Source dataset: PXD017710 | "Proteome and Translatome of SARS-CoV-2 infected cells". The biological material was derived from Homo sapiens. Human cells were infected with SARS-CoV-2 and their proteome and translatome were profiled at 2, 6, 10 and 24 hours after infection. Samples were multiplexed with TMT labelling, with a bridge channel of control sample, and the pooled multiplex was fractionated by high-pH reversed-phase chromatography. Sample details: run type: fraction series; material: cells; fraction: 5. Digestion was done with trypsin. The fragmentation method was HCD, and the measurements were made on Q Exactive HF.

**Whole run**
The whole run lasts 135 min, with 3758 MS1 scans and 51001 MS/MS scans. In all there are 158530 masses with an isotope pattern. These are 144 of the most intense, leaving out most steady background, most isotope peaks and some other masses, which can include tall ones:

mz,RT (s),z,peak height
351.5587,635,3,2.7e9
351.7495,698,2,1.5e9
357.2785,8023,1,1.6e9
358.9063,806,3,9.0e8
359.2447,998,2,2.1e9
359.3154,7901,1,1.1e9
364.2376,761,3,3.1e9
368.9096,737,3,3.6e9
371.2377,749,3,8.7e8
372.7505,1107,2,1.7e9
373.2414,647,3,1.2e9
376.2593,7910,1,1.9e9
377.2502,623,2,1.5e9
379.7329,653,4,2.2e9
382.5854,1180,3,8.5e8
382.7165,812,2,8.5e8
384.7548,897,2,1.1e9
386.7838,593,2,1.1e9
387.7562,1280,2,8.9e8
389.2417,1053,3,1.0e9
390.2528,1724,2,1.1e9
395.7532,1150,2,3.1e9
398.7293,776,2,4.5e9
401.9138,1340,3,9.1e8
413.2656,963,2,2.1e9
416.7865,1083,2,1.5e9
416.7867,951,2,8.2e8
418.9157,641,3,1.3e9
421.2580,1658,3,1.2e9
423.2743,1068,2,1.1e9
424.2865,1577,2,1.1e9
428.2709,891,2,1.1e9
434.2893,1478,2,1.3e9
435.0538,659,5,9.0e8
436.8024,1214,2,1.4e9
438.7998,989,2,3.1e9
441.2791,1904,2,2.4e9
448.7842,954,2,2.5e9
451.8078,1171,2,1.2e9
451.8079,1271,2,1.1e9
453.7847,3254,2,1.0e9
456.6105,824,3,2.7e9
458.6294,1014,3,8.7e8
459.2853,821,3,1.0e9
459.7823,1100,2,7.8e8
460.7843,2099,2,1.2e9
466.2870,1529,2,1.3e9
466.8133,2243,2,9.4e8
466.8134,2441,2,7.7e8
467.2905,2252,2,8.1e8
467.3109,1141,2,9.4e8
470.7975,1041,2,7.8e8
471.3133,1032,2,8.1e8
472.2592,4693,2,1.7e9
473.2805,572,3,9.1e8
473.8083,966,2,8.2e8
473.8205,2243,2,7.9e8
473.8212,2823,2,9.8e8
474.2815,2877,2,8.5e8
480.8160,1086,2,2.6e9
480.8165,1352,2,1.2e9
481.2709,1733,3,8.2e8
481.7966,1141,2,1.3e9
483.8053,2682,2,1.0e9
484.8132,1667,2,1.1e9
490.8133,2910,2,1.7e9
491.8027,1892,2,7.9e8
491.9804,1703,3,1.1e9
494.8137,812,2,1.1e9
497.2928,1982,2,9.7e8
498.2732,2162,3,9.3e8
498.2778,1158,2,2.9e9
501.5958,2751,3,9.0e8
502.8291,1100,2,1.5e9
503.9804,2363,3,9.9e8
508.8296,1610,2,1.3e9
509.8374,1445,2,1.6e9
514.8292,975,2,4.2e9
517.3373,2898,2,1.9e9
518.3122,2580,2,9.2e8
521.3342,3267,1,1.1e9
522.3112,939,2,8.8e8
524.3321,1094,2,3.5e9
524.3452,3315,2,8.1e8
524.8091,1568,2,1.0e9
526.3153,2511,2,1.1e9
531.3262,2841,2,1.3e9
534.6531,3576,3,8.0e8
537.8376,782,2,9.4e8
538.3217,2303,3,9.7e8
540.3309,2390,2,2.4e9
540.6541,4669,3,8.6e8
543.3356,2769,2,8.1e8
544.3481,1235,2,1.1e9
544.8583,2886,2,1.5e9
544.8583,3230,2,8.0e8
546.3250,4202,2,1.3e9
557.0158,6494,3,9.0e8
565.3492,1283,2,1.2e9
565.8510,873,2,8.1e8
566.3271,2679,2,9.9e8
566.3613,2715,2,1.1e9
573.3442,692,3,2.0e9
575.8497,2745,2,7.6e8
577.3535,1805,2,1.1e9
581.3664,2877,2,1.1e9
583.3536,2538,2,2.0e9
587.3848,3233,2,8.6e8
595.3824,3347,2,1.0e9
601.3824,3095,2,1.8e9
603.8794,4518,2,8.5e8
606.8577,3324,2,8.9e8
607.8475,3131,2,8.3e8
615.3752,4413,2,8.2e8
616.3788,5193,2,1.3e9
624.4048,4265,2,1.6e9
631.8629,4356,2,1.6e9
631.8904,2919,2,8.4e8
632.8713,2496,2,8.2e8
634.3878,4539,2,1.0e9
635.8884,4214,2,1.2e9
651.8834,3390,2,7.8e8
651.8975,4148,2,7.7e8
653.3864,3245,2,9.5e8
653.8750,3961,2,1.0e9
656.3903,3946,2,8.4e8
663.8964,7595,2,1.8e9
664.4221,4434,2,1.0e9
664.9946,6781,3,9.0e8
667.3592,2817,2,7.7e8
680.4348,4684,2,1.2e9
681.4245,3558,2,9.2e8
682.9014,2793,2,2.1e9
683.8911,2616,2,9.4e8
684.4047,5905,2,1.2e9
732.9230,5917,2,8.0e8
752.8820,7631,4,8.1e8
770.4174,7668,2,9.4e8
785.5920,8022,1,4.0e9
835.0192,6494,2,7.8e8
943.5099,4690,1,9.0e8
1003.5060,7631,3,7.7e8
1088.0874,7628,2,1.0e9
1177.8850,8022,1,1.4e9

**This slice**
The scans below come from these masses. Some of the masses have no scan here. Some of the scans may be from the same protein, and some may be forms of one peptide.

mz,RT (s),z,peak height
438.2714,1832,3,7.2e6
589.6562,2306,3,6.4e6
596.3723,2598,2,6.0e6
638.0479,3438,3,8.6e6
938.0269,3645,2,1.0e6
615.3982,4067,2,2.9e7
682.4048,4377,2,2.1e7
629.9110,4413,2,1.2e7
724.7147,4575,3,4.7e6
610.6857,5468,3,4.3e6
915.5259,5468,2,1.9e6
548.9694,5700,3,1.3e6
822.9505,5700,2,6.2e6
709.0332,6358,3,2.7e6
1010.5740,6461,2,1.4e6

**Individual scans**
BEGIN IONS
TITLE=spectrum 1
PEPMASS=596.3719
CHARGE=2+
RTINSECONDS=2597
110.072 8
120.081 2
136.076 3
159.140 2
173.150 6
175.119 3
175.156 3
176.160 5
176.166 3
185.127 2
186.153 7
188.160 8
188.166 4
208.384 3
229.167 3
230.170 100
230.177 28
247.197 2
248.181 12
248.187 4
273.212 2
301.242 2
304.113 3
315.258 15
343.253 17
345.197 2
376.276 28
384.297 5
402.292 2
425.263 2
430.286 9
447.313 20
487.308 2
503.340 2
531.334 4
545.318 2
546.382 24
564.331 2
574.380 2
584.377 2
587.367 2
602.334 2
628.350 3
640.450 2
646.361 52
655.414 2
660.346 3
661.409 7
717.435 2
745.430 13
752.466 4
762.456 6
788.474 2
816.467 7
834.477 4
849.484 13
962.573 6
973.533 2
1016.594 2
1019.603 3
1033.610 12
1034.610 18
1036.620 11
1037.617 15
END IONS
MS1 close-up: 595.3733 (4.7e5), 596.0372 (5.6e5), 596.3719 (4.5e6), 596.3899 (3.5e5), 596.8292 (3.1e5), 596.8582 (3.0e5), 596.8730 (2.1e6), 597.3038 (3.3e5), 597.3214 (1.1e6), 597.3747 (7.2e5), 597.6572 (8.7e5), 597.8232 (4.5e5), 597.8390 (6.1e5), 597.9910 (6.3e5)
Peak identities:
- 376.276: y1 +K[TMT6plex]
- 447.313: y2 +A
- 546.382: y3 +V
- 661.409: y4 +D
- 762.456: y5 +T
- 849.484: y6 +S
- 343.253: b1 +[TMT6plex]-L
- 430.286: b2 +S
- 531.334: b3 +T
- 646.361: b4 +D
- 745.430: b5 +V
- 816.467: b6 +A
- 628.350: b4-H2O
- 315.258: a1
- 402.292: a2
- 503.340: a3
- 717.435: a5
- 788.474: a6
- 587.367: prec-H2O^2+
- 304.113: STD internal
- 230.170: tag ion
Leading candidate: [TMT6plex]-LSTDVAK[TMT6plex]
Est. probability: 99%

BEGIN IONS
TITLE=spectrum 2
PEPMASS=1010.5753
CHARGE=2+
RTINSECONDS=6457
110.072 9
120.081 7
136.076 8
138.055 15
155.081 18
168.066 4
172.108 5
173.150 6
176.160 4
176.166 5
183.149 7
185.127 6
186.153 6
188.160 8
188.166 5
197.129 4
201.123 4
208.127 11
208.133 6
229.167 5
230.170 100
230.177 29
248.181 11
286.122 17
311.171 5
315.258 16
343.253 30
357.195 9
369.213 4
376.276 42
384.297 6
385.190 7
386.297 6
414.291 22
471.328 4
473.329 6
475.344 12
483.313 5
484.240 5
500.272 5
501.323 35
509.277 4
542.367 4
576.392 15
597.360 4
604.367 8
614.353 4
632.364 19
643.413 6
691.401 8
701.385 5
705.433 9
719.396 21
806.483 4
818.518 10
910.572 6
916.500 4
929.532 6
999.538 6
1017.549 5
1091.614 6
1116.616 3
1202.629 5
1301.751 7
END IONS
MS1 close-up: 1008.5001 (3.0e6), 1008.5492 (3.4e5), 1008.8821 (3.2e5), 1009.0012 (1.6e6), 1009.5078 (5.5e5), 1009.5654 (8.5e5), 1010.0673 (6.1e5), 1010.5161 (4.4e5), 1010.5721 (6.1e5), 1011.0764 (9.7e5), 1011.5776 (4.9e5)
Peak identities:
- 376.276: y1 +K[TMT6plex]
- 475.344: y2 +V
- 576.392: y3 +T
- 705.433: y4 +E
- 818.518: y5 +L
- 1091.614: y8 +GTD
- 1301.751: y10 +PI
- 343.253: b1 +[TMT6plex]-L
- 414.291: b2 +A
- 501.323: b3 +S
- 632.364: b4 +M
- 719.396: b5 +S
- 929.532: b7 +PI
- 1202.629: b10 +GTD
- 483.313: b3-H2O
- 614.353: b4-H2O
- 701.385: b5-H2O
- 315.258: a1
- 386.297: a2
- 473.329: a3
- 604.367: a4
- 691.401: a5
- 201.123: TV internal
- 369.213: PIGT internal
- 484.240: PIGTD internal
- 230.170: tag ion
Leading candidate: [TMT6plex]-LASMSPIGTDLETVK[TMT6plex]
Est. probability: 99%

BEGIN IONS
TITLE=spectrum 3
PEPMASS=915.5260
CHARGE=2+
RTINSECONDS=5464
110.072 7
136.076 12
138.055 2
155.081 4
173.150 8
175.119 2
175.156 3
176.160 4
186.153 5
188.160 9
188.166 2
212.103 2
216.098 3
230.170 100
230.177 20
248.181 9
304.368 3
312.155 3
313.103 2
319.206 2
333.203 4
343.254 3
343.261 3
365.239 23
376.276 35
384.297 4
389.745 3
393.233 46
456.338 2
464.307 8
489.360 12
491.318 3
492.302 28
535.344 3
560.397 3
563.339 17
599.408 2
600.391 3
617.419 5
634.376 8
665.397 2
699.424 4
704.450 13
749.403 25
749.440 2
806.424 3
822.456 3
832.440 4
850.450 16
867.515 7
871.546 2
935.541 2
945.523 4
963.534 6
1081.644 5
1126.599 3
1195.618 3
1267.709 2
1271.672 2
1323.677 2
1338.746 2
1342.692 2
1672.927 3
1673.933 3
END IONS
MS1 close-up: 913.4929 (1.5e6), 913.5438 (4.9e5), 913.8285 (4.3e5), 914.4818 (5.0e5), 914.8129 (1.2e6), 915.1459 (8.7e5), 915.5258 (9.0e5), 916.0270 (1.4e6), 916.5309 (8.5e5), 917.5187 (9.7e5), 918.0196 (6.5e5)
Peak identities:
- 376.276: y1 +K[TMT6plex]
- 489.360: y2 +I
- 617.419: y3 +Q
- 704.450: y4 +S
- 867.515: y5 +Y
- 1081.644: y7 +TL
- 1267.709: y9 +AD
- 1338.746: y10 +A
- 393.233: b1 +[TMT6plex]-Y
- 492.302: b2 +V
- 563.339: b3 +A
- 634.376: b4 +A
- 749.403: b5 +D
- 850.450: b6 +T
- 963.534: b7 +L
- 1126.599: b8 +Y
- 599.408: y3-H2O
- 600.391: y3-NH3
- 832.440: b6-H2O
- 945.523: b7-H2O
- 1195.618: b9-H2O
- 1323.677: b10-H2O
- 365.239: a1
- 464.307: a2
- 535.344: a3
- 822.456: a6
- 935.541: a7
- 216.098: SQ internal
- 136.076: imm. Y
- 230.170: tag ion
Leading candidate: [TMT6plex]-YVAADTLYSQIK[TMT6plex]
Est. probability: 99%

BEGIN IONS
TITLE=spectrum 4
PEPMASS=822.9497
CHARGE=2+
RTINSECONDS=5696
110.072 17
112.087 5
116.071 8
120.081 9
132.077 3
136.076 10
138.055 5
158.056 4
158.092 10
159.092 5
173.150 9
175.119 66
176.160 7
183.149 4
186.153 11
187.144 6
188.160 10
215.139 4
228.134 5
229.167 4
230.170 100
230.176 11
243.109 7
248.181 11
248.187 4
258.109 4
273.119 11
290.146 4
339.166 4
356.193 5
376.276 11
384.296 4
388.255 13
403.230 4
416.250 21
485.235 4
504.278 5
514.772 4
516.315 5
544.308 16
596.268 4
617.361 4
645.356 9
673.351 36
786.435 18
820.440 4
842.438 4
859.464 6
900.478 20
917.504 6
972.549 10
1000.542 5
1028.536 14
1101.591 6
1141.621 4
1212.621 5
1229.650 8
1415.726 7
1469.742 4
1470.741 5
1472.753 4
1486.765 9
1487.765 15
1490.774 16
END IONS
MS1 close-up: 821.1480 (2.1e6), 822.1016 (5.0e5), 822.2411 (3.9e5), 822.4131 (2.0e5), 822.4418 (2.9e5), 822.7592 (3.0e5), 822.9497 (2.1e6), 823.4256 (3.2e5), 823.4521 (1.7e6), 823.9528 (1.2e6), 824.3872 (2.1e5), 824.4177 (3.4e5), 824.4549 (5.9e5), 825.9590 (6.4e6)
Peak identities:
- 175.119: y1 +R
- 290.146: y2 +D
- 403.230: y3 +I
- 504.278: y4 +T
- 617.361: y5 +L
- 859.464: y7 +NQ
- 972.549: y8 +L
- 1101.591: y9 +E
- 1229.650: y10 +Q
- 416.250: b1 +[TMT6plex]-W
- 544.308: b2 +Q
- 673.351: b3 +E
- 786.435: b4 +L
- 900.478: b5 +N
- 1028.536: b6 +Q
- 1141.621: b7 +L
- 158.092: y1-NH3
- 273.119: y2-NH3
- 842.438: y7-NH3
- 1212.621: y10-NH3
- 388.255: a1
- 516.315: a2
- 645.356: a3
- 1000.542: a6
- 187.144: LT-CO internal
- 215.139: LT internal
- 228.134: LN internal
- 243.109: NQ internal
- 258.109: QE internal
- 356.193: LNQ internal
- 485.235: QELN internal
- 112.087: imm. R-NH3
- 159.092: imm. W
- 230.170: tag ion
Leading candidate: [TMT6plex]-WQELNQLTIDR
Est. probability: 99%

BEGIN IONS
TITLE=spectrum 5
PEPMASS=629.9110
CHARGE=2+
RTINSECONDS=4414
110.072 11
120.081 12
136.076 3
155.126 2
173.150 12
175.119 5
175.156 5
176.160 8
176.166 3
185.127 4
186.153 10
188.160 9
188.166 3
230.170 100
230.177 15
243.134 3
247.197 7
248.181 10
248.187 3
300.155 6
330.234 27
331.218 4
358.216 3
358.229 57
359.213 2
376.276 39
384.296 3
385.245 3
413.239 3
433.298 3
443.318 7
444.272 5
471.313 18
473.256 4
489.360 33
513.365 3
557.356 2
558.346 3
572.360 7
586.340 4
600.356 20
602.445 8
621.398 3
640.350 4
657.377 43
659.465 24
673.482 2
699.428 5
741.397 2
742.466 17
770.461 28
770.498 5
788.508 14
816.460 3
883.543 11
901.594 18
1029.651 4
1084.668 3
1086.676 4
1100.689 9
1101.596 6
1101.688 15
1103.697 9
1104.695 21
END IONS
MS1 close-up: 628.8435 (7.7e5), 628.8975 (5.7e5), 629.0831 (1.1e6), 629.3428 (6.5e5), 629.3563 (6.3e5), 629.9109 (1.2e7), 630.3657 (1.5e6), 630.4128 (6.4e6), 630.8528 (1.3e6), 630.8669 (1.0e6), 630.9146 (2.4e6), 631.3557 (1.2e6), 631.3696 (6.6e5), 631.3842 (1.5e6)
Peak identities:
- 376.276: y1 +K[TMT6plex]
- 489.360: y2 +L
- 602.445: y3 +I
- 659.465: y4 +G
- 330.234: y4^2+
- 788.508: y5 +E
- 901.594: y6 +L
- 358.229: b1 +[TMT6plex]-Q
- 471.313: b2 +L
- 600.356: b3 +E
- 657.377: b4 +G
- 770.461: b5 +I
- 883.543: b6 +L
- 770.498: y5-H2O
- 640.350: b4-NH3
- 443.318: a2
- 572.360: a3
- 742.466: a5
- 621.398: prec-NH3^2+
- 243.134: LE internal
- 300.155: LEG internal
- 413.239: LEGI internal
- 230.170: tag ion
Leading candidate: [TMT6plex]-QLEGILK[TMT6plex]
Est. probability: 99%

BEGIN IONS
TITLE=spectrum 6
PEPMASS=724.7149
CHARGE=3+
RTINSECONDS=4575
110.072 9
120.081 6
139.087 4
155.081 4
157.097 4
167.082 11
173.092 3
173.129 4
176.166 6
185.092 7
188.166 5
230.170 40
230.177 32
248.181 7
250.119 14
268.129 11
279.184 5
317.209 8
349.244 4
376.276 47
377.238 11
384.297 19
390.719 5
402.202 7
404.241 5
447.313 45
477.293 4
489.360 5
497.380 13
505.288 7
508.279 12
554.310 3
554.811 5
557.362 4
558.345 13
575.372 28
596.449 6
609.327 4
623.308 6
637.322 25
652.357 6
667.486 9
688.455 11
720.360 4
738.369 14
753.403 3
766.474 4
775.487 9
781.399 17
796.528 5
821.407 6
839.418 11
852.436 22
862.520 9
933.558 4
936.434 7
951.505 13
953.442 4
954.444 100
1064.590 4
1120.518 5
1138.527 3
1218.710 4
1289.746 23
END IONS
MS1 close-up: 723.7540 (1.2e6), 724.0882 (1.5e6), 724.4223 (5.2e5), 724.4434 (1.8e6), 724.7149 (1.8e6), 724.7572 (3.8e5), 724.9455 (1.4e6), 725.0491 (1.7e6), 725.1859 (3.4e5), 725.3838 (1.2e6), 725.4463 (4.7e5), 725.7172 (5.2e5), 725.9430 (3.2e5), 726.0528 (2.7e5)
Peak identities:
- 376.276: y1 +K[TMT6plex]
- 447.313: y2 +A
- 575.372: y3 +Q
- 688.455: y4 +L
- 775.487: y5 +S
- 862.520: y6 +S
- 933.558: y7 +A
- 377.238: b1 +[TMT6plex]-F
- 508.279: b2 +M
- 637.322: b3 +E
- 738.369: b4 +T
- 839.418: b5 +T
- 954.444: b6 +D
- 1138.527: b8 +PS
- 557.362: y3-H2O
- 558.345: y3-NH3
- 720.360: b4-H2O
- 821.407: b5-H2O
- 936.434: b6-H2O
- 1120.518: b8-H2O
- 349.244: a1
- 609.327: a3
- 155.081: TA-H2O internal
- 157.097: PS-CO internal
- 167.082: PS-H2O internal
- 173.092: TA internal
- 185.092: PS internal
- 120.081: imm. F
- 230.170: tag ion
Leading candidate: [TMT6plex]-FMETTDPSTASSLQAK[TMT6plex]
Est. probability: 99%

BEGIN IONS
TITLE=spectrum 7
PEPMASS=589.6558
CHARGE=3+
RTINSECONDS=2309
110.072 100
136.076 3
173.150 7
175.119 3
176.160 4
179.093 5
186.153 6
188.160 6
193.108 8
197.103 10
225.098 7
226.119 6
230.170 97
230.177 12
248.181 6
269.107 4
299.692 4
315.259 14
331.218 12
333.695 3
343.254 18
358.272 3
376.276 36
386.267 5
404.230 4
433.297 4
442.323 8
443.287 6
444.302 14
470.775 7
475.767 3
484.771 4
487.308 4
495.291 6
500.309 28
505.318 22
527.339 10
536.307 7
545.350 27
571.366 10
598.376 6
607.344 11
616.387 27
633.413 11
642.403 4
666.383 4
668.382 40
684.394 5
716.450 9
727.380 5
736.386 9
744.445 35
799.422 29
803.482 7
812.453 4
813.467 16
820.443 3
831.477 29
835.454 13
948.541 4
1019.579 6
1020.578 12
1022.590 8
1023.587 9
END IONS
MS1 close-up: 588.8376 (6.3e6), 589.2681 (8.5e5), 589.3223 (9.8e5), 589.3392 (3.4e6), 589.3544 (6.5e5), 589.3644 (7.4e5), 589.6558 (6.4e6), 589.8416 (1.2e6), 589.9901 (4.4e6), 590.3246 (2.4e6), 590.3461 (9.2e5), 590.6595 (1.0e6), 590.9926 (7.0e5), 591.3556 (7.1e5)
Peak identities:
- 376.276: y1 +K[TMT6plex]
- 505.318: y2 +E
- 668.382: y3 +Y
- 799.422: y4 +M
- 331.218: b1 +[TMT6plex]-T
- 444.302: b2 +L
- 545.350: b3 +T
- 616.387: b4 +A
- 744.445: b5 +Q
- 831.477: b6 +S
- 484.771: b7^2+ +H
- 487.308: y2-H2O
- 527.339: b3-H2O
- 598.376: b4-H2O
- 813.467: b6-H2O
- 475.767: b7-H2O^2+
- 716.450: a5
- 803.482: a6
- 197.103: SH-CO internal
- 225.098: SH internal
- 269.107: HM internal
- 110.072: imm. H
- 136.076: imm. Y
- 230.170: tag ion
Leading candidate: [TMT6plex]-TLTAQSHMYEK[TMT6plex]
Est. probability: 99%

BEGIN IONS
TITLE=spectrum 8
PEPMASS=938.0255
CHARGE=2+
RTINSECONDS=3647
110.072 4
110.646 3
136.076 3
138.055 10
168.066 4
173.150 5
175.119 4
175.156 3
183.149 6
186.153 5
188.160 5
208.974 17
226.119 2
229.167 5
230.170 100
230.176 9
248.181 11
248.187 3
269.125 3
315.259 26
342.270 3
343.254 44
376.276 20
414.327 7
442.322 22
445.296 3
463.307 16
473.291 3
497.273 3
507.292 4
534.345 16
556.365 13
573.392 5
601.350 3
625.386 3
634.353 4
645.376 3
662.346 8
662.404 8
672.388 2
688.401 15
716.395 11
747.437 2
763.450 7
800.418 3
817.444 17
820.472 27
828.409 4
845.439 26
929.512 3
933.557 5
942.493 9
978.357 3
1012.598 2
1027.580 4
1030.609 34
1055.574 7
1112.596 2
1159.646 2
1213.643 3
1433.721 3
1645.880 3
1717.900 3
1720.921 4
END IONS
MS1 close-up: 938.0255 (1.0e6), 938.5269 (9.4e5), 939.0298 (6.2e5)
Peak identities:
- 376.276: y1 +K[TMT6plex]
- 463.307: y2 +S
- 534.345: y3 +A
- 662.404: y4 +Q
- 763.450: y5 +T
- 820.472: y6 +G
- 933.557: y7 +I
- 1030.609: y8 +P
- 1159.646: y9 +E
- 1433.721: y11 +NC[Carbamidomethyl]
- 343.254: b1 +[TMT6plex]-L
- 442.322: b2 +V
- 556.365: b3 +N
- 716.395: b4 +C[Carbamidomethyl]
- 845.439: b5 +E
- 942.493: b6 +P
- 1055.574: b7 +I
- 1112.596: b8 +G
- 1213.643: b9 +T
- 445.296: y2-H2O
- 645.376: y4-NH3
- 1012.598: y8-H2O
- 507.292: y8-NH3^2+
- 828.409: b5-NH3
- 315.259: a1
- 414.327: a2
- 688.401: a4
- 817.444: a5
- 1027.580: a7
- 929.512: prec-NH3^2+
- 497.273: PIGTQ internal
- 230.170: tag ion
Leading candidate: [TMT6plex]-LVNC[Carbamidomethyl]EPIGTQASK[TMT6plex]
Est. probability: 99%

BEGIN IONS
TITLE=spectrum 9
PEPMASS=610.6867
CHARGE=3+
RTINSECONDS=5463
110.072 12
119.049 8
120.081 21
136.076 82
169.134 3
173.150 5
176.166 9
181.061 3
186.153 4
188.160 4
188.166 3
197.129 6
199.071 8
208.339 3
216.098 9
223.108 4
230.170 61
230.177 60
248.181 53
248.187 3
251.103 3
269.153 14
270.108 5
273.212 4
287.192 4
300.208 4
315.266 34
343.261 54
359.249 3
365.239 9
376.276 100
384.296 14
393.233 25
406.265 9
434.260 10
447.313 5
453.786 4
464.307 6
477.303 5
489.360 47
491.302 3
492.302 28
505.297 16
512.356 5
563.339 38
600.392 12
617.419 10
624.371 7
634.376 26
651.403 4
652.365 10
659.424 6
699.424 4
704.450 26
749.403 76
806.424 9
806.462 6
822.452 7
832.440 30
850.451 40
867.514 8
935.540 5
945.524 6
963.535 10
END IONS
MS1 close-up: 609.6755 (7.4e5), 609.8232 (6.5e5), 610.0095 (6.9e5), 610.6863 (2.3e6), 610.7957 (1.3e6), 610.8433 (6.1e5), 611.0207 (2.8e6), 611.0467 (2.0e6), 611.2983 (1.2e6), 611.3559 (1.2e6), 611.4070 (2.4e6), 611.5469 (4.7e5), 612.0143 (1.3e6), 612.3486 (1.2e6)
The same neutral mass as scan 3, in a different charge state and at about the same time. Shared peaks include scan 3's b5, b6, b7, y1, y2, y3, y4 and y5.
Peak identities:
- 376.276: y1 +K[TMT6plex]
- 489.360: y2 +I
- 617.419: y3 +Q
- 704.450: y4 +S
- 867.514: y5 +Y
- 434.260: y5^2+
- 393.233: b1 +[TMT6plex]-Y
- 492.302: b2 +V
- 563.339: b3 +A
- 634.376: b4 +A
- 749.403: b5 +D
- 850.451: b6 +T
- 963.535: b7 +L
- 359.249: y1-NH3
- 600.392: y3-NH3
- 832.440: b6-H2O
- 945.524: b7-H2O
- 365.239: a1
- 464.307: a2
- 822.452: a6
- 935.540: a7
- 216.098: SQ internal
- 223.108: YS-CO internal
- 251.103: YS internal
- 136.076: imm. Y
- 230.170: tag ion
Leading candidate: [TMT6plex]-YVAADTLYSQIK[TMT6plex]
Est. probability: 99%

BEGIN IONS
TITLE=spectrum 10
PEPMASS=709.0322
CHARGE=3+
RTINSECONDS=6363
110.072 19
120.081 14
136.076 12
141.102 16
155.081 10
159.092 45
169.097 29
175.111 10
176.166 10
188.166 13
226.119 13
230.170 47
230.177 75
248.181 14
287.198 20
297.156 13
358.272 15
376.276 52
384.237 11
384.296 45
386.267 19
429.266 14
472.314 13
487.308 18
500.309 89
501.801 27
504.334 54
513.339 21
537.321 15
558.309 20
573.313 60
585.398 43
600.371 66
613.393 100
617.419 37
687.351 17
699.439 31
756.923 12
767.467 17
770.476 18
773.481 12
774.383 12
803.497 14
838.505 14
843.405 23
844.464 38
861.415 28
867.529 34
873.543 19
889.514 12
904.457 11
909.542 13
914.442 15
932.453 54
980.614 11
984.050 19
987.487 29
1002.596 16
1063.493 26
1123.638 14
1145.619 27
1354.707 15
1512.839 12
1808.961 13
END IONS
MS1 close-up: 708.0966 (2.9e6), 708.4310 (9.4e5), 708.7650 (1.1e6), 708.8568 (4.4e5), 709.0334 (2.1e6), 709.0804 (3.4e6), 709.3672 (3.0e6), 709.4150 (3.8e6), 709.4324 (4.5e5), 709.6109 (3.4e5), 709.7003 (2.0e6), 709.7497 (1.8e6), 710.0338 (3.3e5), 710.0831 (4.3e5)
Peak identities:
- 376.276: y1 +K[TMT6plex]
- 504.334: y2 +Q
- 617.419: y3 +L
- 803.497: y4 +W
- 429.266: b2 +[TMT6plex]-AQ
- 558.309: b3 +E
- 687.351: b4 +E
- 774.383: b5 +S
- 861.415: b6 +S
- 932.453: b7 +A
- 1063.493: b8 +M
- 487.308: y2-NH3
- 843.405: b6-H2O
- 914.442: b7-H2O
- 904.457: a7
- 159.092: imm. W
- 230.170: tag ion
Leading candidate: [TMT6plex]-AQEESSAMMQWLQK[TMT6plex]
Est. probability: 99%

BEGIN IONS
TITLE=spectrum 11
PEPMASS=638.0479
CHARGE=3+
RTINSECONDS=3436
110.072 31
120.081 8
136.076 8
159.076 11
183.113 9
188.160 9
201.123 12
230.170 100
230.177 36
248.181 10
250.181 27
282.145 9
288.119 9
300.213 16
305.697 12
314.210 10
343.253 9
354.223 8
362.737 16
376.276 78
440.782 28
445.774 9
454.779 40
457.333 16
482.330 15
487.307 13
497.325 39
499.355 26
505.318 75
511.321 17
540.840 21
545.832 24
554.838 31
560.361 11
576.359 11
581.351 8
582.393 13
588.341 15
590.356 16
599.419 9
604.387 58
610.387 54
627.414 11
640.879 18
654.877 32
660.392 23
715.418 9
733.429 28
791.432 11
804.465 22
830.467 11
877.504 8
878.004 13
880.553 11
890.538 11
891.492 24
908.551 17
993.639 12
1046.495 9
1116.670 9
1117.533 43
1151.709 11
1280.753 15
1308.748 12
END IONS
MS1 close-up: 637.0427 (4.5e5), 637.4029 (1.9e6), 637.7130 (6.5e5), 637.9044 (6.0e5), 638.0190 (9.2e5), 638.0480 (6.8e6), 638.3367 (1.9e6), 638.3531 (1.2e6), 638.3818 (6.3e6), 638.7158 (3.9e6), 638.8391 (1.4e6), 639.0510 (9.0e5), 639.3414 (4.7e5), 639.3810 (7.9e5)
Peak identities:
- 376.276: y1 +K[TMT6plex]
- 505.318: y2 +E
- 604.387: y3 +V
- 733.429: y4 +E
- 804.465: y5 +A
- 891.492: y6 +S
- 343.253: b1 +[TMT6plex]-L
- 499.355: b2 +R
- 250.181: b2^2+
- 627.414: b3 +Q
- 314.210: b3^2+
- 362.737: b4^2+ +P
- 908.551: b6 +PS
- 454.779: b6^2+
- 511.321: b7^2+ +I
- 554.838: b8^2+ +S
- 590.356: b9^2+ +A
- 1308.748: b10 +E
- 654.877: b10^2+
- 487.307: y2-H2O
- 715.418: y4-H2O
- 482.330: b2-NH3
- 610.387: b3-NH3
- 305.697: b3-NH3^2+
- 354.223: b4-NH3^2+
- 890.538: b6-H2O
- 445.774: b6-H2O^2+
- 545.832: b8-H2O^2+
- 581.351: b9-H2O^2+
- 599.419: a3
- 880.553: a6
- 1280.753: a10
- 159.076: SA internal
- 183.113: SI-H2O internal
- 201.123: SI internal
- 282.145: PPS internal
- 288.119: SAE internal
- 230.170: tag ion
Leading candidate: [TMT6plex]-LRQPPSISAEVEK[TMT6plex]
Est. probability: 99%

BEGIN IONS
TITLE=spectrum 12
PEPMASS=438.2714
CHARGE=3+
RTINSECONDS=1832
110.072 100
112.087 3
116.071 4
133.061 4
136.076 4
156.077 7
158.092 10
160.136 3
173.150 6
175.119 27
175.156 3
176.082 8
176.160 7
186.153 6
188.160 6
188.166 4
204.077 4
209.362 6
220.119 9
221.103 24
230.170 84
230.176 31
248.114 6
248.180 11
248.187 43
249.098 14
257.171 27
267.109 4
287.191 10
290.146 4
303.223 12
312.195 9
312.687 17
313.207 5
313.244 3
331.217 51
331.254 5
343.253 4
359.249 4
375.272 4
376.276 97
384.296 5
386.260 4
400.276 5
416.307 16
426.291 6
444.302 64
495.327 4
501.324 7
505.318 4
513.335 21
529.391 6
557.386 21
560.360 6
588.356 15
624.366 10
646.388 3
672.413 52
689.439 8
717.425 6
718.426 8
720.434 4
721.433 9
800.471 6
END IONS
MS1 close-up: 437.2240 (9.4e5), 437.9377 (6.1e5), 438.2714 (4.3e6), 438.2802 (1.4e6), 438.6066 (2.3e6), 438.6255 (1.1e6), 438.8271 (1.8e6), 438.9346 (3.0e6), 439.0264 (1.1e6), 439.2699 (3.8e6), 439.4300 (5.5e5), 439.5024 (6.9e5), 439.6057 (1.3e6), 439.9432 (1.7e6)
Peak identities:
- 376.276: y1 +K[TMT6plex]
- 513.335: y2 +H
- 257.171: y2^2+
- 331.217: b1 +[TMT6plex]-T
- 444.302: b2 +L
- 557.386: b3 +I
- 672.413: b4 +D
- 800.471: b5 +Q
- 359.249: y1-NH3
- 495.327: y2-H2O
- 624.366: y3-NH3
- 312.687: y3-NH3^2+
- 426.291: b2-H2O
- 303.223: a1
- 416.307: a2
- 529.391: a3
- 110.072: imm. H
- 230.170: tag ion
Leading candidate: [TMT6plex]-TLIDQHK[TMT6plex]
Est. probability: 99%

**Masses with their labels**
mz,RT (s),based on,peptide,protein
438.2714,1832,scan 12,[TMT6plex]-TLIDQHK[TMT6plex],DST
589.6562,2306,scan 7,[TMT6plex]-TLTAQSHMYEK[TMT6plex],DST
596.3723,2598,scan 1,[TMT6plex]-LSTDVAK[TMT6plex],DST
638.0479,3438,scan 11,[TMT6plex]-LRQPPSISAEVEK[TMT6plex],DST
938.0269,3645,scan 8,[TMT6plex]-LVNC[Carbamidomethyl]EPIGTQASK[TMT6plex],DST
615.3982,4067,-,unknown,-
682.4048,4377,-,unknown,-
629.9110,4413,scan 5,[TMT6plex]-QLEGILK[TMT6plex],DST
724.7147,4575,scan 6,[TMT6plex]-FMETTDPSTASSLQAK[TMT6plex],DST
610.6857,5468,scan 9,[TMT6plex]-YVAADTLYSQIK[TMT6plex],DST
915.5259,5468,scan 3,[TMT6plex]-YVAADTLYSQIK[TMT6plex],DST
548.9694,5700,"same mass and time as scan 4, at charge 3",[TMT6plex]-WQELNQLTIDR,DST
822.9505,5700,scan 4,[TMT6plex]-WQELNQLTIDR,DST
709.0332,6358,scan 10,[TMT6plex]-AQEESSAMMQWLQK[TMT6plex],DST
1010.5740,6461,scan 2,[TMT6plex]-LASMSPIGTDLETVK[TMT6plex],DST

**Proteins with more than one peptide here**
- Scans 1, 2, 3, 4, 5, 6, 7, 8, 9, 10, 11 and 12: 11 peptides of Dystonin (DST, Q03001). These scans cover residues 4224-4239, 4518-4531, 4606-4616, 4819-4825, 4895-4905, 5524-5536, 5706-5712, 6019-6030, 6068-6080, 6290-6304 and 6960-6966 of its 7570 residues.